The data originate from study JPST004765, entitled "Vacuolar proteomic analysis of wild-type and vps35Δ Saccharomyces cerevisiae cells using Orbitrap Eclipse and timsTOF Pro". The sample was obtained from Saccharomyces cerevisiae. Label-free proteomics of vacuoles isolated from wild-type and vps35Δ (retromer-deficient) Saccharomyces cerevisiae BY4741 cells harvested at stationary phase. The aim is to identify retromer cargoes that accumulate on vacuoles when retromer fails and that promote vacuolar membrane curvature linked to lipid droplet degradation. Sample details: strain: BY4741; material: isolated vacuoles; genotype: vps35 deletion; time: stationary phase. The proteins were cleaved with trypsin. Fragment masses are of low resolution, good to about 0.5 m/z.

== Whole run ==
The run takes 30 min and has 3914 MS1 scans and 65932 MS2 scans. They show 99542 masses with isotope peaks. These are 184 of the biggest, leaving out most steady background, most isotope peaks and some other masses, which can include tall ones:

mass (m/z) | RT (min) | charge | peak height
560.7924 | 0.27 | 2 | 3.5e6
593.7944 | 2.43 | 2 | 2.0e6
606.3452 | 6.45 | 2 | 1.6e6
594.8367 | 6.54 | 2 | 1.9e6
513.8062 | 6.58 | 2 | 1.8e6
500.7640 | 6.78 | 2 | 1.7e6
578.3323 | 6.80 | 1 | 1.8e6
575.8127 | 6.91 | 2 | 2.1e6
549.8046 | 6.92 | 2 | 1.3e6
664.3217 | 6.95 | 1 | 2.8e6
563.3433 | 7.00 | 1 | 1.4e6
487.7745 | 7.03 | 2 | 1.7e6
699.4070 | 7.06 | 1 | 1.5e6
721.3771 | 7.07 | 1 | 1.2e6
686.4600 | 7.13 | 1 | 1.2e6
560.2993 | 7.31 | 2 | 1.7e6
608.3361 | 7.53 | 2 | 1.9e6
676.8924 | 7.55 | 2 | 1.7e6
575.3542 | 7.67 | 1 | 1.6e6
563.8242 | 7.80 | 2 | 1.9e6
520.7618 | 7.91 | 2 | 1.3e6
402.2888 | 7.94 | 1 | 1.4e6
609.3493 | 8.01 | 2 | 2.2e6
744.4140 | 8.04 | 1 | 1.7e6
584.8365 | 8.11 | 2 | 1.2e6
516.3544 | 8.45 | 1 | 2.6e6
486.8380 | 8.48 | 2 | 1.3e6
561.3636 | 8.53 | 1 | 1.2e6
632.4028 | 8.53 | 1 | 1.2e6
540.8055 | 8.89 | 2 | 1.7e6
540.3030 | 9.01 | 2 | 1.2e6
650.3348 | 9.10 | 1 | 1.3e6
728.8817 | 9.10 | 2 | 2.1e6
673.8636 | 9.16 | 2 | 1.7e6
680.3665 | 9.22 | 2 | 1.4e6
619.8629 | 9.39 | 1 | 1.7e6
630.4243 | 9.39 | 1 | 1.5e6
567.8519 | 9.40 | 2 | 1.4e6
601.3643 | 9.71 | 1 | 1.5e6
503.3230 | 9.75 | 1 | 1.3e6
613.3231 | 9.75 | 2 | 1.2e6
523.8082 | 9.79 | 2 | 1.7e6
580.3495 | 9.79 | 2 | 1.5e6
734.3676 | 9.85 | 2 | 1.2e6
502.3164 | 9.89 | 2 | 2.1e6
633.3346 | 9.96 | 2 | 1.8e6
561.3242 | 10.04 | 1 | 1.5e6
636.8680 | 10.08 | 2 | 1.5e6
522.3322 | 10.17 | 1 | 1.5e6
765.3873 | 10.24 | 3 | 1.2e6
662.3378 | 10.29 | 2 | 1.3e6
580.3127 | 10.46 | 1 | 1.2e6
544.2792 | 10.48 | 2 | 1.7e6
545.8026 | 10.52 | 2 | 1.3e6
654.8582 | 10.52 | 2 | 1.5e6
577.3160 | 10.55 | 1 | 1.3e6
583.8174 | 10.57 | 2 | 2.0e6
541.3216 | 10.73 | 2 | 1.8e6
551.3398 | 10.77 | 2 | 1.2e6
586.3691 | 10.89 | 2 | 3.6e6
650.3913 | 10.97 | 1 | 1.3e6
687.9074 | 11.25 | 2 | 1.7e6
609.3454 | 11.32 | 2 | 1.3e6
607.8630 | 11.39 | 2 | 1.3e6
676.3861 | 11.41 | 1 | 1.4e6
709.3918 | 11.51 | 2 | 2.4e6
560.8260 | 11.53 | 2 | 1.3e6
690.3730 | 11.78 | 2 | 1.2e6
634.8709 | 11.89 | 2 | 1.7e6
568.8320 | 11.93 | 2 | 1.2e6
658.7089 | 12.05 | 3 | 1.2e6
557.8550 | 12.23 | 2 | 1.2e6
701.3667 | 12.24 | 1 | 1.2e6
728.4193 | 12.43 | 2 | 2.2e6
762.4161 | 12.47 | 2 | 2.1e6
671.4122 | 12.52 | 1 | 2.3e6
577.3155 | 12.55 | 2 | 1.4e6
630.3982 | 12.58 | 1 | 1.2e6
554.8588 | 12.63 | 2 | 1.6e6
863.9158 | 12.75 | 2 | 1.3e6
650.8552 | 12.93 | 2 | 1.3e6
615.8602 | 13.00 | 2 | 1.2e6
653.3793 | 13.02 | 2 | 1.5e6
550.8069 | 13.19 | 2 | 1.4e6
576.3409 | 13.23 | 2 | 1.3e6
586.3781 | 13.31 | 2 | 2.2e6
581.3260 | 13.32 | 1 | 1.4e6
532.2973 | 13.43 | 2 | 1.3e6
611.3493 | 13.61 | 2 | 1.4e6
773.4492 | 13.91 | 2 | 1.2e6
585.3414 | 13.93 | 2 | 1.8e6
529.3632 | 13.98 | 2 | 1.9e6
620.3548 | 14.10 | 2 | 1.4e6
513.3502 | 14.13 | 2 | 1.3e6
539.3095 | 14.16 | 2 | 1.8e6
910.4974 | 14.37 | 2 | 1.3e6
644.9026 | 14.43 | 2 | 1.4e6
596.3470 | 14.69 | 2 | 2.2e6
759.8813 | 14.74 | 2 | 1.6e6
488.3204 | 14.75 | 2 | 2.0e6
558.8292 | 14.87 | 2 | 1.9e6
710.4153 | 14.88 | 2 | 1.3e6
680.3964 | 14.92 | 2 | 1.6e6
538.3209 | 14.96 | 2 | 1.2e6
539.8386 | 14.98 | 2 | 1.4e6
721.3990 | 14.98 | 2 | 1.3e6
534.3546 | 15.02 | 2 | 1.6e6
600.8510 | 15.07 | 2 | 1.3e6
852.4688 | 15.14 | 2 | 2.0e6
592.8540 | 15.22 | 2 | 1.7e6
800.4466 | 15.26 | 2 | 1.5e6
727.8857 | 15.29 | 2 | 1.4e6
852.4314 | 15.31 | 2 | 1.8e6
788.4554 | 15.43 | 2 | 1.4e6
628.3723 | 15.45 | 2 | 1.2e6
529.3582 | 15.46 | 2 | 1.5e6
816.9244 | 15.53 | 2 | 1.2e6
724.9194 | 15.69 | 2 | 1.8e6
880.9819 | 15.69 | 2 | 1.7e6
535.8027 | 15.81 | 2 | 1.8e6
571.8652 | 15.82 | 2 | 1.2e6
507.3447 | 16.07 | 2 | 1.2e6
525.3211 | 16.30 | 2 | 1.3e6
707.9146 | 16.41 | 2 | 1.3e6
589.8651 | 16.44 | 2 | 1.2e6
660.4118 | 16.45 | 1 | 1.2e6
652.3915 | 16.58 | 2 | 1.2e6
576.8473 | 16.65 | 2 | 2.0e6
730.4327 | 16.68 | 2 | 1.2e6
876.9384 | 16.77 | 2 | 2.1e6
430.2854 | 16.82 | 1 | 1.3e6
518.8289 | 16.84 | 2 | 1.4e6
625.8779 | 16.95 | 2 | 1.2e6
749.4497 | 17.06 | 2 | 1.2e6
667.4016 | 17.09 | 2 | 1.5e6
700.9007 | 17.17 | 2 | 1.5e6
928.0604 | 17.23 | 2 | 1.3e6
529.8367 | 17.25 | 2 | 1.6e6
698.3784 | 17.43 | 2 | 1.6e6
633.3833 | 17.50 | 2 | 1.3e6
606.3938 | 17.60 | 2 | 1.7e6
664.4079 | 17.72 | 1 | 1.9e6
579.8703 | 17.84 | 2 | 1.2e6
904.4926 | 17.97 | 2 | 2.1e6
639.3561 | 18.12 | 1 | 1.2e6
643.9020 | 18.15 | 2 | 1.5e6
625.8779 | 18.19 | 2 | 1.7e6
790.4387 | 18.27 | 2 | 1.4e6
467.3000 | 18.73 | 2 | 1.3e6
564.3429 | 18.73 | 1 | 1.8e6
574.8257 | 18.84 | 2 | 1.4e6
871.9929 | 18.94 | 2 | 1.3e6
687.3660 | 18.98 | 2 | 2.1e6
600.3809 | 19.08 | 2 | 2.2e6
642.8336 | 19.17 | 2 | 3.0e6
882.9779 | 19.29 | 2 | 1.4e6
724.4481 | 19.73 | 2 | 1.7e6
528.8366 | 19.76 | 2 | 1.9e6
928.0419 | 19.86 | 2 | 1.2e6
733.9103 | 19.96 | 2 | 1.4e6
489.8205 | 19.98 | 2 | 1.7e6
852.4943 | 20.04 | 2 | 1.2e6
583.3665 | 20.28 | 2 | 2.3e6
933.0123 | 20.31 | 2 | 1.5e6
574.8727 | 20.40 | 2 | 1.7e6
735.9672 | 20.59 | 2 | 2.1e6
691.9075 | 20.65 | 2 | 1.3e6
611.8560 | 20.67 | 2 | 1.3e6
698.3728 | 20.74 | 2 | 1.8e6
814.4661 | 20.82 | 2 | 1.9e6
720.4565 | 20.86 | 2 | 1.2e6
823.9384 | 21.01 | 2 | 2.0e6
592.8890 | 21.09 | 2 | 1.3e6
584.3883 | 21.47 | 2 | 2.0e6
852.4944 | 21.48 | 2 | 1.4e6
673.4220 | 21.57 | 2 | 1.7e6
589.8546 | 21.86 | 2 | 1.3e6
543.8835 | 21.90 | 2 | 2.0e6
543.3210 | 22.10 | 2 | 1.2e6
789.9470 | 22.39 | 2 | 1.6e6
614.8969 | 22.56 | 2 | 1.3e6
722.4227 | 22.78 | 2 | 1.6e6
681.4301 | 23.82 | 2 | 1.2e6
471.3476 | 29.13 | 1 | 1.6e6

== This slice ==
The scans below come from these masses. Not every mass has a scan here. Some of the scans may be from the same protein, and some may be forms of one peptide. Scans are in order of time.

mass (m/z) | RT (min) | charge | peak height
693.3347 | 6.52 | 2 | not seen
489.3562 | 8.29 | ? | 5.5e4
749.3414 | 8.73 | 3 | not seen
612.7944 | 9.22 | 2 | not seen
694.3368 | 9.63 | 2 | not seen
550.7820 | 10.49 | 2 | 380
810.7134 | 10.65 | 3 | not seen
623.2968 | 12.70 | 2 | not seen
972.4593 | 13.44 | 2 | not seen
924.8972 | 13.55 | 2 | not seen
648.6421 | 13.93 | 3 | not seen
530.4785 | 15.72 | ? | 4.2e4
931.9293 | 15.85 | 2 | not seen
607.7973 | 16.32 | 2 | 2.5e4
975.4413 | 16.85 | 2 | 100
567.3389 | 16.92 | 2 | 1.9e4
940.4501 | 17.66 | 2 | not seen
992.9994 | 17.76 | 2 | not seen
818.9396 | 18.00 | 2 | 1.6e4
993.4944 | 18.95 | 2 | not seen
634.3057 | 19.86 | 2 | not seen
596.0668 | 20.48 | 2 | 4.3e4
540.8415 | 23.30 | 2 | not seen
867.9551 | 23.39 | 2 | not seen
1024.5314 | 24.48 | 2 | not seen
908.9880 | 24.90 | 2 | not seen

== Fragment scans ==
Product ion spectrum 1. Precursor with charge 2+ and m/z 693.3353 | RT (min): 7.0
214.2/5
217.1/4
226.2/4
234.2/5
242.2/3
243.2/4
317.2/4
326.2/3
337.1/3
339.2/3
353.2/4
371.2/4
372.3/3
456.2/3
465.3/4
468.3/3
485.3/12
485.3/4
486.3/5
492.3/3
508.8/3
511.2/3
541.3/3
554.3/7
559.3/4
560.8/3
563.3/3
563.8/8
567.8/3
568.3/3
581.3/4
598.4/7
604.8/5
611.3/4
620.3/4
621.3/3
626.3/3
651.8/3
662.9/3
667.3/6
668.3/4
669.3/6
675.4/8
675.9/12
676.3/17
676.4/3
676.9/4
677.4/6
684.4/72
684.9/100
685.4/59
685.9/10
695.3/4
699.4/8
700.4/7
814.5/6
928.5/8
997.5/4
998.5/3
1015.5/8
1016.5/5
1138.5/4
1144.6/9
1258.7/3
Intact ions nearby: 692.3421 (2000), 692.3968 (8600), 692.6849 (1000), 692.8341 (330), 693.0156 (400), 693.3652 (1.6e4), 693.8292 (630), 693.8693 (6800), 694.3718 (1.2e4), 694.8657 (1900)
Leading candidate: QLESNDTINHSK [very high]
Protein: Vacuolar protein sorting-associated protein 38 (VPS38, Q05919)
Peak identities:
234.2	y2
485.3	y4
598.4	y5
699.4	y6
814.5	y7
928.5	y8
1144.6	y10
242.2	b2
217.1	y2-NH3
468.3	y4-NH3
581.3	y5-NH3
563.8	y10-H2O++
554.3	b5-H2O
669.3	b6-H2O
214.2	a2
1015.5	y9 or b9
684.4	precursor-H2O++

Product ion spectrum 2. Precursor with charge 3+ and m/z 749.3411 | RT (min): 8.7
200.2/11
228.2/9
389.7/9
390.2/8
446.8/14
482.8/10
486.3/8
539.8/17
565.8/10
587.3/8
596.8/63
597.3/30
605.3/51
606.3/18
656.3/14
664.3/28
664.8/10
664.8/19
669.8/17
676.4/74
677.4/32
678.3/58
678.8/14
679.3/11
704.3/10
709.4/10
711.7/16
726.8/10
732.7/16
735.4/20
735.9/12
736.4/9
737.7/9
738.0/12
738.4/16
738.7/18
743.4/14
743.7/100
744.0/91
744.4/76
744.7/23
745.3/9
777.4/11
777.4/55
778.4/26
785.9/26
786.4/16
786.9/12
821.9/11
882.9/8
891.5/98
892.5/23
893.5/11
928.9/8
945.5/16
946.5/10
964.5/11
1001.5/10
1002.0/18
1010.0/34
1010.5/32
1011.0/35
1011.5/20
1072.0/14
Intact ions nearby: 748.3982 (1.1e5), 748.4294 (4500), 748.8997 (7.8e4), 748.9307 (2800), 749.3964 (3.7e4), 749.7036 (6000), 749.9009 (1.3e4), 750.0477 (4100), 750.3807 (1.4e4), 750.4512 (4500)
Leading candidate: NIEQNHLDNNYNTAETNNK [very high]
Protein: Nucleoporin ASM4 (ASM4, Q05166)
Peak identities:
605.3	y5
676.4	y6
777.4	y7
891.5	y8
945.5	y16++
1010.0	y17++
711.7	y18+++
228.2	b2
964.5	b8
482.8	b8++
539.8	b9++
596.8	b10++
678.3	b11++
735.4	b12++
785.9	b13++
587.3	y5-H2O
200.2	a2
743.7	precursor-H2O+++
606.3	y5 isotope
677.4	y6 isotope
778.4	y7 isotope
892.5	y8 isotope

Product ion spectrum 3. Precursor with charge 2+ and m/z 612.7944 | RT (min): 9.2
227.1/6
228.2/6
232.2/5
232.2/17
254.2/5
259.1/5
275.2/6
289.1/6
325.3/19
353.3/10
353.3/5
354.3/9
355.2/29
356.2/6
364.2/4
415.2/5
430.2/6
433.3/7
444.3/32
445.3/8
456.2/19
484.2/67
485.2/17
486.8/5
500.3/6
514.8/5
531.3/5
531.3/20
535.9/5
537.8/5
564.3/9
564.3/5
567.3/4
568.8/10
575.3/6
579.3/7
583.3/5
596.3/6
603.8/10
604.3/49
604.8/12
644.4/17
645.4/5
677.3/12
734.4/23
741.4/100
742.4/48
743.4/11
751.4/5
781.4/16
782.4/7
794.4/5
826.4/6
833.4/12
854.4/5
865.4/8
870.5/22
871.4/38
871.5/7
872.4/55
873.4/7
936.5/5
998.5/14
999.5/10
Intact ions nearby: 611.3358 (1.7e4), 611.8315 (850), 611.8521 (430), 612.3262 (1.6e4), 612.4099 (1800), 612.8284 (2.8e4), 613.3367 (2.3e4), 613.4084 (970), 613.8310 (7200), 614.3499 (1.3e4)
Leading candidate: PEQEPLSPN[Deamidated]GR [high]
Protein: Vacuolar amino acid transporter 1 (AVT1, P47082)
Peak identities:
232.2	y2
444.3	y4
531.3	y5
644.4	y6
741.4	y7
870.5	y8
998.5	y9
227.1	b2
355.2	b3
484.2	b4
781.4	b7
677.3	b6-NH3
456.2	a4
564.3	b5-NH3 or y10++
603.8	precursor-H2O++
356.2	b3 isotope
445.3	y4 isotope
485.2	b4 isotope
645.4	y6 isotope
742.4	y7 isotope
782.4	b7 isotope
999.5	y9 isotope

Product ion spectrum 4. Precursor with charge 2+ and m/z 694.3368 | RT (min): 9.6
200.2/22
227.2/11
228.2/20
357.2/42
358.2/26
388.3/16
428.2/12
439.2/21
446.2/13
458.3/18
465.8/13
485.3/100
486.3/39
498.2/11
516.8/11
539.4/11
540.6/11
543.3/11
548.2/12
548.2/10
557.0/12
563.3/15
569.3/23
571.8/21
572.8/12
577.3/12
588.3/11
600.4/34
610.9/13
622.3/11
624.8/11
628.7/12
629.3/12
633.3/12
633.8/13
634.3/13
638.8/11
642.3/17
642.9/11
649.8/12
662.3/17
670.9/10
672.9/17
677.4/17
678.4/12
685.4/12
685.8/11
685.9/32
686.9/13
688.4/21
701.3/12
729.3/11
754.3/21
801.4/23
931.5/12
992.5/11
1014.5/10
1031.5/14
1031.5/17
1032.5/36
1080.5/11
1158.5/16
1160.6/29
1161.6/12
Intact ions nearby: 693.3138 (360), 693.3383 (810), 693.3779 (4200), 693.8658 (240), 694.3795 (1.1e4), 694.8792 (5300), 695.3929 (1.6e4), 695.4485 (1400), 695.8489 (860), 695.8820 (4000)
Leading candidate: NIETENSDPQLK [very high]
Protein: MICOS complex subunit MIC60 (MIC60, P36112)
Peak identities:
388.3	y3
485.3	y4
600.4	y5
801.4	y7
465.8	y8++
1031.5	y9
1160.6	y10
228.2	b2
357.2	b3
458.3	b4
701.3	b6
1014.5	y9-NH3
569.3	b5-H2O
200.2	a2
685.4	precursor-H2O++
486.3	y4 isotope
1161.6	y10 isotope

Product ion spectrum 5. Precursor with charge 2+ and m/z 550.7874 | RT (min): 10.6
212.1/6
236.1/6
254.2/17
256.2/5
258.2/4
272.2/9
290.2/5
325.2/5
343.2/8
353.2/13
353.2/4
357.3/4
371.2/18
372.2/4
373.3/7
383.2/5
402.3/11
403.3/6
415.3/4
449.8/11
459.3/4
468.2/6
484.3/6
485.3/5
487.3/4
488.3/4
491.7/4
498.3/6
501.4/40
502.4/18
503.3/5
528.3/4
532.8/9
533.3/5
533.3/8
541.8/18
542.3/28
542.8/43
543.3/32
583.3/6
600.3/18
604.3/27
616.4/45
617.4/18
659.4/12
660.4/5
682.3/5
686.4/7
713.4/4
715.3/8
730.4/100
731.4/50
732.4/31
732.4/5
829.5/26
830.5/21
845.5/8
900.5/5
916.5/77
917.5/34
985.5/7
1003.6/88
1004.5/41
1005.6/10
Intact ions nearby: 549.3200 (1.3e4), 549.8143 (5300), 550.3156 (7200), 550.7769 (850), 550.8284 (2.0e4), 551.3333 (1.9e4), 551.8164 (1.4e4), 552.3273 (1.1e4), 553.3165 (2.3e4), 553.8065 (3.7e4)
Leading candidate: PSSVNDVINR [very high]
Protein: Vacuolar protein sorting-associated protein 38 (VPS38, Q05919)
Peak identities:
402.3	y3
501.4	y4
616.4	y5
730.4	y6
829.5	y7
415.3	y7++
916.5	y8
1003.6	y9
272.2	b3
371.2	b4
485.3	b5
600.3	b6
484.3	y4-NH3
713.4	y6-NH3
449.8	y8-H2O++
985.5	y9-H2O
254.2	b3-H2O
353.2	b4-H2O
468.2	b5-NH3
583.3	b6-NH3
682.3	b7-NH3
343.2	a4
541.8	precursor-H2O++
372.2	b4 isotope
502.4	y4 isotope
617.4	y5 isotope
731.4	y6 isotope
917.5	y8 isotope
1004.5	y9 isotope

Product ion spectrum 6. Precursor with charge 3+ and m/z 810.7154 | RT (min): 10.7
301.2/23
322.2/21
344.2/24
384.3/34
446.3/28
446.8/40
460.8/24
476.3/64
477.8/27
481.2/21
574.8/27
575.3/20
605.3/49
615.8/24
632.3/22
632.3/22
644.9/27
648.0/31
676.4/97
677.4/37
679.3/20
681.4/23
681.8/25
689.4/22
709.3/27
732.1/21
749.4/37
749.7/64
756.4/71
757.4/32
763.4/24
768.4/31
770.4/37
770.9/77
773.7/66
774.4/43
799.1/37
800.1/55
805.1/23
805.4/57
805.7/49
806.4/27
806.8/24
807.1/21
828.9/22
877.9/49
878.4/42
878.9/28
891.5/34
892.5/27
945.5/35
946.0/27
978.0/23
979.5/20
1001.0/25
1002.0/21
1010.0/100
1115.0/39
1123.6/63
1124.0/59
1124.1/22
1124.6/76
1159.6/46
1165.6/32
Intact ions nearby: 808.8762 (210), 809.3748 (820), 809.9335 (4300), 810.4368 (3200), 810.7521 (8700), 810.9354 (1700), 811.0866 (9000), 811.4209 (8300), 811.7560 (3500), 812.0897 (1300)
Compared with scan 2, the neutral mass is about 184.12 Da heavier. Shared peaks include scan 2's y5, y6, y8, y16++ and y17++. Shifted by that mass, divided by the ion's charge: that scan's b8++ to 574.8 (b10++ here), b11++ to 770.4 (b13++ here), b13++ to 877.9 (b15++ here).
Leading candidate: IANIEQNHLDNNYNTAETNNK [high]
Protein: Nucleoporin ASM4 (ASM4, Q05166)
Peak identities:
476.3	y4
605.3	y5
676.4	y6
891.5	y8
446.3	y8++
945.5	y16++
1010.0	y17++
1123.6	y19++
749.7	y19+++
460.8	b8++
574.8	b10++
770.4	b13++
877.9	b15++
978.0	b17++
1001.0	y17-H2O++
805.1	precursor-H2O+++
677.4	y6 isotope

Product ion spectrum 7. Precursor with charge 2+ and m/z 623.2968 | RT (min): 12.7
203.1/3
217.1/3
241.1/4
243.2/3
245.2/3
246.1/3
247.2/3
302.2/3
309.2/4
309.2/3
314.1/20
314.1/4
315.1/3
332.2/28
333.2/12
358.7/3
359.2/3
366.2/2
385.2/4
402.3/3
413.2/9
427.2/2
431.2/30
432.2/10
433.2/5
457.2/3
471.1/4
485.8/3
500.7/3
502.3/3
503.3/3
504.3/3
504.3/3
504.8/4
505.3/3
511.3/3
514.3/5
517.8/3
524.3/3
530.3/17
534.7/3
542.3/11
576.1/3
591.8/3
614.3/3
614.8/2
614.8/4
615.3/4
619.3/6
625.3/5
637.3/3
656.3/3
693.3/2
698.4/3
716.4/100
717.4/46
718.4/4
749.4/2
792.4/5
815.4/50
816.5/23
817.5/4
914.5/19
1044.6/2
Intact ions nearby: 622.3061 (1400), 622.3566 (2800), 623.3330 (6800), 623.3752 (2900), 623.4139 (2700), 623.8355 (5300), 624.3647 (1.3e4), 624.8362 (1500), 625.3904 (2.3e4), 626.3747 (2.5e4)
Leading candidate: DSEVVPDDELK [very high]
Protein: Eukaryotic translation initiation factor 5B (FUN12, P39730)
Peak identities:
504.3	y4
619.3	y5
716.4	y6
358.7	y6++
815.4	y7
914.5	y8
203.1	b2
332.2	b3
431.2	b4
530.3	b5
698.4	y6-H2O
314.1	b3-H2O
413.2	b4-H2O
502.3	a5
432.2	b4 isotope
717.4	y6 isotope
816.5	y7 isotope

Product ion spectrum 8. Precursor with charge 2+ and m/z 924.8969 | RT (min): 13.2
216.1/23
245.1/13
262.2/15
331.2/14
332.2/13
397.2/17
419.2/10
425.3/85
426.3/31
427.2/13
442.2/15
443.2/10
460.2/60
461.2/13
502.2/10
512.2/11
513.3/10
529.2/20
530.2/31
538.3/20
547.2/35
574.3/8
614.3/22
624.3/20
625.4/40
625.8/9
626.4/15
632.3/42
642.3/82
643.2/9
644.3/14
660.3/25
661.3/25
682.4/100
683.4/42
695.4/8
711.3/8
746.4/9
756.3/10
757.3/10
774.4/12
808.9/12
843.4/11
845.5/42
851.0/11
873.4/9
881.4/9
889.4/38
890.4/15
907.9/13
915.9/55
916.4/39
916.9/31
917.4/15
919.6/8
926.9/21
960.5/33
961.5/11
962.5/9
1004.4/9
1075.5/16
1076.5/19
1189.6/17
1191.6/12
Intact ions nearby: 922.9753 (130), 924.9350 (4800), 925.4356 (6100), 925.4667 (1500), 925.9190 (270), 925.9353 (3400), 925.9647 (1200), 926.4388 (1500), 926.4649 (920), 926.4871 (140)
Leading candidate: SQDESINDDYGSIYSR [very high]
Protein: Vacuolar protein sorting-associated protein 38 (VPS38, Q05919)
Peak identities:
262.2	y2
425.3	y3
538.3	y4
625.4	y5
682.4	y6
845.5	y7
960.5	y8
1075.5	y9
1189.6	y10
695.4	y12++
881.4	y15++
216.1	b2
331.2	b3
460.2	b4
547.2	b5
660.3	b6
774.4	b7
889.4	b8
1004.4	b9
245.1	y2-NH3
442.2	b4-H2O
529.2	b5-H2O
530.2	b5-NH3
642.3	b6-H2O
756.3	b7-H2O
757.3	b7-NH3
632.3	a6
746.4	a7
915.9	precursor-H2O++
426.3	y3 isotope
461.2	b4 isotope
643.2	b6-H2O isotope
683.4	y6 isotope
890.4	b8 isotope
961.5	y8 isotope

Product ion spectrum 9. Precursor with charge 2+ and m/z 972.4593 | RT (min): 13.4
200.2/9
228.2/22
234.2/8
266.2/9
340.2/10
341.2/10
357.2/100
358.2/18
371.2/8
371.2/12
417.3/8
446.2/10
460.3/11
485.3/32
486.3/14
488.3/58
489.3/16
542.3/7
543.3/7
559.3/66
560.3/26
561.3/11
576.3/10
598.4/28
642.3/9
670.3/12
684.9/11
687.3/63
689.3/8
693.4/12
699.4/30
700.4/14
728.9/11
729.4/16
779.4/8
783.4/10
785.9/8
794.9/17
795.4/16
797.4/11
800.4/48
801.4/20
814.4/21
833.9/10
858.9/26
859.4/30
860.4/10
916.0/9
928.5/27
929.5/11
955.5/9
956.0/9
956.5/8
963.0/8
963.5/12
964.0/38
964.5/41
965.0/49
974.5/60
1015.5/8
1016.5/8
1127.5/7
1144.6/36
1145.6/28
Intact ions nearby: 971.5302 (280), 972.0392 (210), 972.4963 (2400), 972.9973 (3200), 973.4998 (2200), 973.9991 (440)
Against scan 1, the neutral mass is about 558.25 Da heavier. Shared peaks include scan 1's y2, y4, y5, y6, y7, y8 and y10. Moved by the same mass: scan 1's b2 to 800.4 (b7 here).
Leading candidate: NIEMAQLESNDTINHSK [very high]
Protein: Vacuolar protein sorting-associated protein 38 (VPS38, Q05919)
Peak identities:
234.2	y2
371.2	y3
485.3	y4
598.4	y5
699.4	y6
814.4	y7
928.5	y8
1015.5	y9
1144.6	y10
693.4	y12++
728.9	y13++
858.9	y15++
228.2	b2
357.2	b3
488.3	b4
559.3	b5
687.3	b6
800.4	b7
1016.5	b9
797.4	y7-NH3
1127.5	y10-NH3
340.2	b3-NH3
542.3	b5-NH3
670.3	b6-NH3
783.4	b7-NH3
200.2	a2
460.3	a4
963.5	precursor-H2O++
358.2	b3 isotope
486.3	y4 isotope
489.3	b4 isotope
560.3	b5 isotope
700.4	y6 isotope
801.4	b7 isotope
1145.6	y10 isotope

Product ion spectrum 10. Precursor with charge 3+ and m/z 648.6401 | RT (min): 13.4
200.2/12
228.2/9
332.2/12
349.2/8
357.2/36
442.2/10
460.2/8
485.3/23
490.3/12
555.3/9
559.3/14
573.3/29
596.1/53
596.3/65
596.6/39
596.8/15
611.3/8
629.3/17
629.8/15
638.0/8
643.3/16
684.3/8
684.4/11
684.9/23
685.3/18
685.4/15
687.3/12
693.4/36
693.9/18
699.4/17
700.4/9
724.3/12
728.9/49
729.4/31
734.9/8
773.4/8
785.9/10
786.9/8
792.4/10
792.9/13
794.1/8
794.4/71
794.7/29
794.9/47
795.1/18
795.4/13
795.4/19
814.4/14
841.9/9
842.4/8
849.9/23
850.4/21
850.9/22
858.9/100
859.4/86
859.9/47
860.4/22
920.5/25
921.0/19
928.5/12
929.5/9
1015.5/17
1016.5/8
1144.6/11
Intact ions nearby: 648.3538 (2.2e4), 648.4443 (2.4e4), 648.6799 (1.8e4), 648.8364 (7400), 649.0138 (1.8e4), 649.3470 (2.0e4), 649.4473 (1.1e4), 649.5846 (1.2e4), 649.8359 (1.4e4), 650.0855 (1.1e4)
Same neutral mass as scan 9, at another charge and at about the same time. Recurring here: scan 9's y6, y7, y8, y9, y10, y12++, y13++ and y15++.
Leading candidate: NIEMAQLESNDTINHSK [very high]
Protein: Vacuolar protein sorting-associated protein 38 (VPS38, Q05919)
Peak identities:
485.3	y4
699.4	y6
814.4	y7
928.5	y8
1015.5	y9
1144.6	y10
629.3	y11++
693.4	y12++
728.9	y13++
794.4	y14++
858.9	y15++
228.2	b2
357.2	b3
559.3	b5
687.3	b6
200.2	a2
460.2	a4
700.4	y6 isotope

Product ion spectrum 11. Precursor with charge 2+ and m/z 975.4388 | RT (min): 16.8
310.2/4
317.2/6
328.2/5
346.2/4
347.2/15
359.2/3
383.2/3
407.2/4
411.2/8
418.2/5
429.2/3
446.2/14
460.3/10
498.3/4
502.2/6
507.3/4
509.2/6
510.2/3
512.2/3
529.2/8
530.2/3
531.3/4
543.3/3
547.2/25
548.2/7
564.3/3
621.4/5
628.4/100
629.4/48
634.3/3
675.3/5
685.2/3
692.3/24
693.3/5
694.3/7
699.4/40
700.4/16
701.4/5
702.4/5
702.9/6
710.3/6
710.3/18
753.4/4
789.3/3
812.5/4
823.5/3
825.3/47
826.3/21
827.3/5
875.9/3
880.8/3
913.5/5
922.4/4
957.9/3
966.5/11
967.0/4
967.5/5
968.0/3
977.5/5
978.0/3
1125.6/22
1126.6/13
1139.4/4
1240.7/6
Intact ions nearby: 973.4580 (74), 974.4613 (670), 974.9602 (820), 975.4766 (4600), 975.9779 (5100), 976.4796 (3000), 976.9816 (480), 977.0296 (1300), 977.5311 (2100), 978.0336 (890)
Leading candidate: SNDETYDPDTLAPALDGR [very high]
Protein: Vacuolar amino acid transporter 1 (AVT1, P47082)
Peak identities:
347.2	y3
460.3	y4
531.3	y5
628.4	y6
699.4	y7
812.5	y8
913.5	y9
1125.6	y11
1240.7	y12
317.2	b3
446.2	b4
547.2	b5
710.3	b6
825.3	b7
922.4	b8
429.2	b4-NH3
529.2	b5-H2O
692.3	b6-H2O
418.2	a4
966.5	precursor-H2O++
548.2	b5 isotope
629.4	y6 isotope
700.4	y7 isotope
826.3	b7 isotope
1126.6	y11 isotope

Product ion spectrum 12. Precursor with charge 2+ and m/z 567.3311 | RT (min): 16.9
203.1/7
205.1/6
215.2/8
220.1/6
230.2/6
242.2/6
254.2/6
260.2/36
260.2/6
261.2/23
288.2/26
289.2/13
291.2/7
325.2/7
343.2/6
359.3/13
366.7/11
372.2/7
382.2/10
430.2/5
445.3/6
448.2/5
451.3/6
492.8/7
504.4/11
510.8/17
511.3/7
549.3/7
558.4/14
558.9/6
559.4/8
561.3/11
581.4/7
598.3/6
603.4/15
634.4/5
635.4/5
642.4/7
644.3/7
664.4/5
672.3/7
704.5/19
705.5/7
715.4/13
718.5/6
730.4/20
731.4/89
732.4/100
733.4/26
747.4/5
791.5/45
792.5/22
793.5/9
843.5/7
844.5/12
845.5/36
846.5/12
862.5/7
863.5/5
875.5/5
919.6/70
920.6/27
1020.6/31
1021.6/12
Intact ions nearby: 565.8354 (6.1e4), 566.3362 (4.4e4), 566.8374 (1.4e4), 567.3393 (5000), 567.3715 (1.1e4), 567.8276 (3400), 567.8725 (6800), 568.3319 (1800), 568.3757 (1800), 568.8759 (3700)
Leading candidate: LTGASTMIVLK [very high]
Protein: Vacuolar protein sorting-associated protein 38 (VPS38, Q05919)
Peak identities:
260.2	y2
359.3	y3
603.4	y5
704.5	y6
791.5	y7
862.5	y8
919.6	y9
1020.6	y10
510.8	y10++
215.2	b2
343.2	b4
430.2	b5
242.2	y2-H2O
844.5	y8-H2O
845.5	y8-NH3
254.2	b3-H2O
325.2	b4-H2O
644.3	b7-H2O
634.4	a7
747.4	a8
558.4	precursor-H2O++
705.5	y6 isotope
792.5	y7 isotope
846.5	y8-NH3 isotope
920.6	y9 isotope
1021.6	y10 isotope

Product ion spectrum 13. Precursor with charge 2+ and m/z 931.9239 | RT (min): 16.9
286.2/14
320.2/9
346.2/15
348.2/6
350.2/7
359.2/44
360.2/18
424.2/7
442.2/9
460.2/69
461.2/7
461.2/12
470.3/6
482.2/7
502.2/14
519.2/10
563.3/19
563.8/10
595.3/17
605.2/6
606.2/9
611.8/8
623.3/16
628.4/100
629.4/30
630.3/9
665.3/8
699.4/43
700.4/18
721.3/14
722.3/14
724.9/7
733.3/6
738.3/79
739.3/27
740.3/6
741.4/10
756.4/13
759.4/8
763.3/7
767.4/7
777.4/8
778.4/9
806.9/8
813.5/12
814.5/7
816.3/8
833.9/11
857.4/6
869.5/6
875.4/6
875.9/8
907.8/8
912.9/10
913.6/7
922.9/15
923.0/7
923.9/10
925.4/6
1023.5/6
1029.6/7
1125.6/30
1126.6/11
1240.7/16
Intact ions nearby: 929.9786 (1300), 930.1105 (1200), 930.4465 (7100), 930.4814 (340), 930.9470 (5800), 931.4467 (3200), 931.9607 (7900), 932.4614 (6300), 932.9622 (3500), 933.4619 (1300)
Compared with scan 11, this peptide measures about 87.03 Da lighter. Shared peaks include that scan's y6, y7, y9, y11 and y12. Moved by the same mass: scan 11's b4 to 359.2 (b3 here), b6 to 623.3 (b5 here), b7 to 738.3 (b6 here).
Leading candidate: NDETYDPDTLAPALDGR [high]
Protein: Vacuolar amino acid transporter 1 (AVT1, P47082)
Peak identities:
628.4	y6
699.4	y7
913.6	y9
1125.6	y11
563.3	y11++
1240.7	y12
359.2	b3
623.3	b5
738.3	b6
611.8	y12-H2O++
442.2	b4-H2O
605.2	b5-H2O
606.2	b5-NH3
721.3	b6-NH3
595.3	a5
1023.5	a9
460.2	b4 or y4
922.9	precursor-H2O++
629.4	y6 isotope
700.4	y7 isotope
739.3	b6 isotope
1126.6	y11 isotope

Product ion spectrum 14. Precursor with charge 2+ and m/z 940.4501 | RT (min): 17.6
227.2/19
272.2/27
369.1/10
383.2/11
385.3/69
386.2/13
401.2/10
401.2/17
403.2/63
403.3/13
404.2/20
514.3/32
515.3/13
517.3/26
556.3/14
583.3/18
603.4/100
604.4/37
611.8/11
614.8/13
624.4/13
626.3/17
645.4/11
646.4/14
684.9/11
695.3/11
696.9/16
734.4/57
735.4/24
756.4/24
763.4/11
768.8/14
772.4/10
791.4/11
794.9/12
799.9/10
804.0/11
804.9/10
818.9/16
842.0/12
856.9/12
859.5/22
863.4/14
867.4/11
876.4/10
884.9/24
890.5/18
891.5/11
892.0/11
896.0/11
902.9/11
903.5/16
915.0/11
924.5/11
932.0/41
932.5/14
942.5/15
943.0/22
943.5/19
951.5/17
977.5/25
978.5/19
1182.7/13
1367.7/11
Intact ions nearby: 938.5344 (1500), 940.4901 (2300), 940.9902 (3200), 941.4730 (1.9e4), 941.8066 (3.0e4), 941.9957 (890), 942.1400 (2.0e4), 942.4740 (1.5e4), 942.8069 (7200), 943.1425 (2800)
Leading candidate: ISALENQFNEMSLNNR [very high]
Protein: Uncharacterized protein YEL043W (YEL043W, P32618)
Peak identities:
403.2	y3
603.4	y5
734.4	y6
863.4	y7
977.5	y8
272.2	b3
385.3	b4
514.3	b5
756.4	b7
903.5	b8
515.3	b5 isotope
604.4	y5 isotope
735.4	y6 isotope
978.5	y8 isotope

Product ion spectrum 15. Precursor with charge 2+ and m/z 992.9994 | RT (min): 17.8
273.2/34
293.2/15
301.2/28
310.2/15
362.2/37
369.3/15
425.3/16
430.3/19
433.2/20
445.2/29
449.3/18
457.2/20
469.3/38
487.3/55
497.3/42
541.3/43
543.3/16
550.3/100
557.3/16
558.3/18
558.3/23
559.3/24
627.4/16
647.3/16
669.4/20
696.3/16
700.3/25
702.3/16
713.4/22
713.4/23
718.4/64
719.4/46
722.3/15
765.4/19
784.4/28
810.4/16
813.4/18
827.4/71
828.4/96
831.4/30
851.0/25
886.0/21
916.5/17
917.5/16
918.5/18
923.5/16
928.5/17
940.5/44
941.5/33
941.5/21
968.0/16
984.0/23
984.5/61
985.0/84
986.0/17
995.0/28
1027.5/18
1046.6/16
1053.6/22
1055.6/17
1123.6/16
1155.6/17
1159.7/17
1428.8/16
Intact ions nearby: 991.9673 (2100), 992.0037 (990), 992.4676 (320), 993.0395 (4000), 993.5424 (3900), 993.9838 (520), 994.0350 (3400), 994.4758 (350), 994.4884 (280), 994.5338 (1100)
Leading candidate: ITASNAC[Carbamidomethyl]LTIINYTSNTK [very high]
Protein: Guanine nucleotide-binding protein subunit gamma (STE18, P18852)
Peak identities:
362.2	y3
449.3	y4
550.3	y5
713.4	y6
827.4	y7
940.5	y8
1053.6	y9
886.0	y16++
487.3	b5
558.3	b6
718.4	b7
831.4	b8
696.3	y6-NH3
810.4	y7-NH3
923.5	y8-NH3
469.3	b5-H2O
541.3	b6-NH3
700.3	b7-H2O
813.4	b8-H2O
1027.5	b10-H2O
984.0	precursor-H2O++
941.5	y8 isotope

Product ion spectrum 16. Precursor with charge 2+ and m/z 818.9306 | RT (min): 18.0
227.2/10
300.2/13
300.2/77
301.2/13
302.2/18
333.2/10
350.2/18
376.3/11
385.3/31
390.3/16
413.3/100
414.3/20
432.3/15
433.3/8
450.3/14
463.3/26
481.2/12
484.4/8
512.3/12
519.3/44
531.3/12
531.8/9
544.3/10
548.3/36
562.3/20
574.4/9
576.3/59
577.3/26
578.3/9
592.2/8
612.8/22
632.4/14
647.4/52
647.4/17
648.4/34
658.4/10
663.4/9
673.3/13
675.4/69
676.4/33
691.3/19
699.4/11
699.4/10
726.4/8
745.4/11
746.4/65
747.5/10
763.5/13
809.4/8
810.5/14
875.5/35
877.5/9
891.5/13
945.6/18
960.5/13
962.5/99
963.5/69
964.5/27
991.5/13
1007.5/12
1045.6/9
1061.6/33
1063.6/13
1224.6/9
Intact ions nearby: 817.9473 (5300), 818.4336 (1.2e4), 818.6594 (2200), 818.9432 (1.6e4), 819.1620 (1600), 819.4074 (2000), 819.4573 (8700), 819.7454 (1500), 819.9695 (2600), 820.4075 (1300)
Leading candidate: GELLYVSEVQSGSLR [very high]
Protein: Vacuolar protein sorting-associated protein 38 (VPS38, Q05919)
Peak identities:
432.3	y4
519.3	y5
647.4	y6
746.4	y7
875.5	y8
962.5	y9
1061.6	y10
531.3	y10++
1224.6	y11
612.8	y11++
300.2	b3
413.3	b4
576.3	b5
675.4	b6
891.5	b8
385.3	a4
548.3	a5
577.3	b5 isotope
676.4	b6 isotope
747.5	y7 isotope
963.5	y9 isotope

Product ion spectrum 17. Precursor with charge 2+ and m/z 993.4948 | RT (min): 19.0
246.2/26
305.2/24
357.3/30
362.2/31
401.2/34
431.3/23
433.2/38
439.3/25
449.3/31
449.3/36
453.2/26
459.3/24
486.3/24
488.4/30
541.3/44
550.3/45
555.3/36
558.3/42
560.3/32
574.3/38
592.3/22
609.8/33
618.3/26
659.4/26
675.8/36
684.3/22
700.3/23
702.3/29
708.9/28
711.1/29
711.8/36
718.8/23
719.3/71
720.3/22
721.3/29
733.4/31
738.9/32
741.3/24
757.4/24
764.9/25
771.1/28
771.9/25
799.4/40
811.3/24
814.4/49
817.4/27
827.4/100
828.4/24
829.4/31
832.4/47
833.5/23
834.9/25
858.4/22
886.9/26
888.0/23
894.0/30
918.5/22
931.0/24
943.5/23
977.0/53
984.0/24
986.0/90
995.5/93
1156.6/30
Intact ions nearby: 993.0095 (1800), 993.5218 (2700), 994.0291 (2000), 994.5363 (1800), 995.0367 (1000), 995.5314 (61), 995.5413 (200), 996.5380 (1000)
Relative to scan 15, this peptide measures about 0.99 Da heavier. Shared peaks include scan 15's y3, y4, y5 and y7.
Leading candidate: ITASN[Deamidated]AC[Carbamidomethyl]LTIINYTSNTK [moderate]
Protein: Guanine nucleotide-binding protein subunit gamma (STE18, P18852), if the peptide is right
Peak identities:
362.2	y3
449.3	y4
550.3	y5
827.4	y7
488.4	b5
719.3	b7
832.4	b8
431.3	y4-H2O
541.3	b6-H2O
702.3	b7-NH3
814.4	b8-H2O
720.3	b7 isotope
828.4	y7 isotope
833.5	b8 isotope

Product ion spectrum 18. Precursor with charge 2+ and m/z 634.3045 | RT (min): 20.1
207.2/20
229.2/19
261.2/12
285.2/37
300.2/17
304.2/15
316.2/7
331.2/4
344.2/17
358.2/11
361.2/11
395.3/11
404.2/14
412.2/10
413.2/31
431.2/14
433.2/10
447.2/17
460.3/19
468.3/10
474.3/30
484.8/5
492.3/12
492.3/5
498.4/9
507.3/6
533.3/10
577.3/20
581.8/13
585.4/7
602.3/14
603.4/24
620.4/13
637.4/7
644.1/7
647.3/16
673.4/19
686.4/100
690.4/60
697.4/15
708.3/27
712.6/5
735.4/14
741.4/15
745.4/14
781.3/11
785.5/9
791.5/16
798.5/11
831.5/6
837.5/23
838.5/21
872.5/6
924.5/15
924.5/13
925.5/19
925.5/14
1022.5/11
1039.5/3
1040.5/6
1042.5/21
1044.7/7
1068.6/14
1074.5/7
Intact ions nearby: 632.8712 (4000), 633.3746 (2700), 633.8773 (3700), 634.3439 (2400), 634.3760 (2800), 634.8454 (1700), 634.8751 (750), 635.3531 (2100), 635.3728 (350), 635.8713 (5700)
Leading candidate: DLDSFSIDDLK [very high]
Protein: Uncharacterized protein YEL043W (YEL043W, P32618)
Peak identities:
603.4	y5
690.4	y6
837.5	y7
924.5	y8
1039.5	y9
229.2	b2
344.2	b3
431.2	b4
358.2	y3-NH3
585.4	y5-H2O
1022.5	y9-NH3
413.2	b4-H2O
647.3	b6-H2O
316.2	a3
637.4	a6

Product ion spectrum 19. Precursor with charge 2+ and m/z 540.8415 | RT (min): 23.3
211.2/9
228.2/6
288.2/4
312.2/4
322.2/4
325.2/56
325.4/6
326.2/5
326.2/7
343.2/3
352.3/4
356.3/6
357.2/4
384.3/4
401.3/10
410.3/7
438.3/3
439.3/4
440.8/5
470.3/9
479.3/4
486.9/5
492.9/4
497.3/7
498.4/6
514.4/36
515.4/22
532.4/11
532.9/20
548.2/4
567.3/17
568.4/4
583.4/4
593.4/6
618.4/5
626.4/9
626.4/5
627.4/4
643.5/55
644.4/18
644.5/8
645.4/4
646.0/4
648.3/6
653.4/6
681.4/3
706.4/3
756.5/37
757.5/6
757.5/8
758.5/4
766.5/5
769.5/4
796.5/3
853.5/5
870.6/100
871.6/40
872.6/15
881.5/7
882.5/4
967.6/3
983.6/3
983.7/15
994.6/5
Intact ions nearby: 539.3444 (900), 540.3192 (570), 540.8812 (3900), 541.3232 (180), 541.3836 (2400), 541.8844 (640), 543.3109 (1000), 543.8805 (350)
Leading candidate: PLNIEILLR [very high]
Protein: Vacuolar protein sorting-associated protein 38 (VPS38, Q05919)
Peak identities:
288.2	y2
401.3	y3
514.4	y4
643.5	y5
756.5	y6
870.6	y7
983.7	y8
211.2	b2
325.2	b3
438.3	b4
567.3	b5
384.3	y3-NH3
497.3	y4-NH3
626.4	y5-NH3
853.5	y7-NH3
410.3	a4
568.4	b5 isotope
644.4	y5 isotope
757.5	y6 isotope
871.6	y7 isotope

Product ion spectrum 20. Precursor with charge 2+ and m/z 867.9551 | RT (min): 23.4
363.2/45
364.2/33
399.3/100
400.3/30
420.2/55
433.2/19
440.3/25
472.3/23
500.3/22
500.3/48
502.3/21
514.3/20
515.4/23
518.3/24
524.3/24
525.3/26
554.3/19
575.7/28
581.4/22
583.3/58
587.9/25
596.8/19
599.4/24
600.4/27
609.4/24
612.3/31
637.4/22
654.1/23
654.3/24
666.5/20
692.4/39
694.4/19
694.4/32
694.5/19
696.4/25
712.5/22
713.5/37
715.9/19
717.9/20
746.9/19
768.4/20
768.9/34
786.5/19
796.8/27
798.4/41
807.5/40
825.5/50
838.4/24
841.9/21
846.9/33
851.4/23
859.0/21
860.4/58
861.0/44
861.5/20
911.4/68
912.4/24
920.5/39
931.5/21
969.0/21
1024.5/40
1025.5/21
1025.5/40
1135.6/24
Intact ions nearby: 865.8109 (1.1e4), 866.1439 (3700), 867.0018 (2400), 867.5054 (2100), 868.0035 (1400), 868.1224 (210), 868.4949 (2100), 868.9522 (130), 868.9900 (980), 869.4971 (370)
Leading candidate: not identified

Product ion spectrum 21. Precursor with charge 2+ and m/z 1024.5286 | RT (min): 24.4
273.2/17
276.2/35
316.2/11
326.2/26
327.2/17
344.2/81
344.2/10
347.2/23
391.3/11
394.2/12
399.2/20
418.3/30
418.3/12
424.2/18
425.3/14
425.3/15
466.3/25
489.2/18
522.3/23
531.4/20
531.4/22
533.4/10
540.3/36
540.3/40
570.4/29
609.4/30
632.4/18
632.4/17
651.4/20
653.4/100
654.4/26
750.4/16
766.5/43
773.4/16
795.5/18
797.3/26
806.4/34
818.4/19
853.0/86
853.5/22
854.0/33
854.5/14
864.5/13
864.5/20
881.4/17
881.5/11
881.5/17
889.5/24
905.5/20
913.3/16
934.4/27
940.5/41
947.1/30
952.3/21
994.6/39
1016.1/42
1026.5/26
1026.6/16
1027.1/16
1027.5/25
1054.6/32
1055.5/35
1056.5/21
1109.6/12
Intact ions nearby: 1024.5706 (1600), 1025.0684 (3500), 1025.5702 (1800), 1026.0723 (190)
Leading candidate: GTNAPVLDLIDGSYTLAAEK [very high]
Protein: Vacuolar protein sorting-associated protein 38 (VPS38, Q05919)
Peak identities:
276.2	y2
347.2	y3
418.3	y4
531.4	y5
632.4	y6
795.5	y7
1054.6	y10
853.0	y16++
273.2	b3
344.2	b4
540.3	b6
653.4	b7
881.5	b9
994.6	b10
1109.6	b11
326.2	b4-H2O
424.2	b5-NH3
522.3	b6-H2O
750.4	b8-H2O
316.2	a4
853.5	a9
864.5	b9-NH3 or y8-H2O
654.4	b7 isotope

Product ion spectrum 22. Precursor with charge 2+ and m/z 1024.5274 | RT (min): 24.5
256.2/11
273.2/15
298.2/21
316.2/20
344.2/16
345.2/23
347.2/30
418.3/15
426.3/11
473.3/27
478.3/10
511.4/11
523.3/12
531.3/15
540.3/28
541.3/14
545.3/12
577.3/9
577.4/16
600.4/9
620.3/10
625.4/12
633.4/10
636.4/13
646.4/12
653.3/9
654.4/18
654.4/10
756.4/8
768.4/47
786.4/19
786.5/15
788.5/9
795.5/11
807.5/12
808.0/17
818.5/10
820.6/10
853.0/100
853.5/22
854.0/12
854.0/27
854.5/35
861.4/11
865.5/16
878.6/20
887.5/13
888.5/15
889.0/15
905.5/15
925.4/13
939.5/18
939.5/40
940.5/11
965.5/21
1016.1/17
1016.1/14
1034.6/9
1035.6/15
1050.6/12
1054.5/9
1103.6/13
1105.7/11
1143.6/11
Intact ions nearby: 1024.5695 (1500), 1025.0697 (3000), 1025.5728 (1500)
Same precursor as scan 21 and at about the same time. Shared peaks include that scan's b6, b7, y3, y4, y5, y7, y10 and y16++.
Leading candidate: GTNAPVLDLIDGSYTLAAEK [very high]
Protein: Vacuolar protein sorting-associated protein 38 (VPS38, Q05919)
Peak identities:
347.2	y3
418.3	y4
531.3	y5
795.5	y7
939.5	y9
1054.5	y10
853.0	y16++
888.5	y17++
273.2	b3
344.2	b4
540.3	b6
653.3	b7
768.4	b8
865.5	y8-NH3
256.2	b3-NH3
523.3	b6-NH3
636.4	b7-NH3
316.2	a4
625.4	a7
853.5	a9
940.5	y9 isotope

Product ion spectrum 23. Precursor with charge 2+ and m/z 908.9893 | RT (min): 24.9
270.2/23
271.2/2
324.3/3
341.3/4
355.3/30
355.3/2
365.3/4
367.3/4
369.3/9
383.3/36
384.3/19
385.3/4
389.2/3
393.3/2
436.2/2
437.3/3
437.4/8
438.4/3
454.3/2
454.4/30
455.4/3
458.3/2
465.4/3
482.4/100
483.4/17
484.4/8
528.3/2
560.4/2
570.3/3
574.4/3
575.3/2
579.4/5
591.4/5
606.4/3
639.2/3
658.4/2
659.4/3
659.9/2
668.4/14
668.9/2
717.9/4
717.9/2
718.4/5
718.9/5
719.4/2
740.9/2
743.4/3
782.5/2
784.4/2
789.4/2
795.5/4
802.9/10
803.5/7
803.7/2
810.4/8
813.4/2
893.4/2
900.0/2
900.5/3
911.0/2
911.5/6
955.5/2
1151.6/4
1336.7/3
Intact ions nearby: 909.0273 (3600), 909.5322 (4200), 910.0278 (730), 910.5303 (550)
Leading candidate: LVGLVPSDILC[Carbamidomethyl]TISSDK [very high]
Protein: Vacuolar protein sorting-associated protein 38 (VPS38, Q05919)
Peak identities:
436.2	y4
810.4	y7
1151.6	y10
668.4	y12++
717.9	y13++
802.9	y15++
270.2	b3
383.3	b4
482.4	b5
579.4	b6
365.3	b4-H2O
465.4	b5-NH3
355.3	a4
454.4	a5
900.0	precursor-H2O++
483.4	b5 isotope

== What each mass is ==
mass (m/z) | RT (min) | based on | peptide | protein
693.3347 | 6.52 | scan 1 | QLESNDTINHSK | VPS38
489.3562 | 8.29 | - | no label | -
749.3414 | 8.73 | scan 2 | NIEQNHLDNNYNTAETNNK | ASM4
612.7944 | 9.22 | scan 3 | PEQEPLSPN[Deamidated]GR | AVT1
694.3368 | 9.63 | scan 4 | NIETENSDPQLK | MIC60
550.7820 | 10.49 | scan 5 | PSSVNDVINR | VPS38
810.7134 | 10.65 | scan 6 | IANIEQNHLDNNYNTAETNNK | ASM4
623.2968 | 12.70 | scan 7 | DSEVVPDDELK | FUN12
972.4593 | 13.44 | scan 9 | NIEMAQLESNDTINHSK | VPS38
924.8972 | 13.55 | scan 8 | SQDESINDDYGSIYSR | VPS38
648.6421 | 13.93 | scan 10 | NIEMAQLESNDTINHSK | VPS38
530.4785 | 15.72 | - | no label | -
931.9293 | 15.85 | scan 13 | NDETYDPDTLAPALDGR | AVT1
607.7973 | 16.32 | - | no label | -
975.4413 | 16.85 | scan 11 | SNDETYDPDTLAPALDGR | AVT1
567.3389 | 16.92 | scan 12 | LTGASTMIVLK | VPS38
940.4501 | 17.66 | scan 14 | ISALENQFNEMSLNNR | YEL043W
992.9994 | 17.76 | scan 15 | ITASNAC[Carbamidomethyl]LTIINYTSNTK | STE18
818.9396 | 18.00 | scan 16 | GELLYVSEVQSGSLR | VPS38
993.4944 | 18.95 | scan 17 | ITASN[Deamidated]AC[Carbamidomethyl]LTIINYTSNTK (uncertain) | STE18, if the peptide is right
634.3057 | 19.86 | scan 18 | DLDSFSIDDLK | YEL043W
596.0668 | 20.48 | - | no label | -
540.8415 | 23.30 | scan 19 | PLNIEILLR | VPS38
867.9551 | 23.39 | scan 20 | no label | -
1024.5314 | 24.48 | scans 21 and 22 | GTNAPVLDLIDGSYTLAAEK | VPS38
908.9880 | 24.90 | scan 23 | LVGLVPSDILC[Carbamidomethyl]TISSDK | VPS38

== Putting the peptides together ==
- Scans 1, 5, 8, 9, 10, 12, 16, 19, 21, 22 and 23: 9 peptides of Vacuolar protein sorting-associated protein 38 (VPS38, Q05919). These scans cover residues 52-66, 76-103, 136-155, 246-262, 269-284, 325-334 and 339-347 of its 439 residues.
- Scans 2 and 6: 2 peptides of Nucleoporin ASM4 (ASM4, Q05166). These scans cover residues 237-257 of its 528 residues.
- Scans 3, 11 and 13: 3 peptides of Vacuolar amino acid transporter 1 (AVT1, P47082). These scans cover residues 2-12 and 95-112 of its 602 residues.
- Scans 14 and 18: 2 peptides of Uncharacterized protein YEL043W (YEL043W, P32618). These scans cover residues 212-222 and 460-475 of its 956 residues.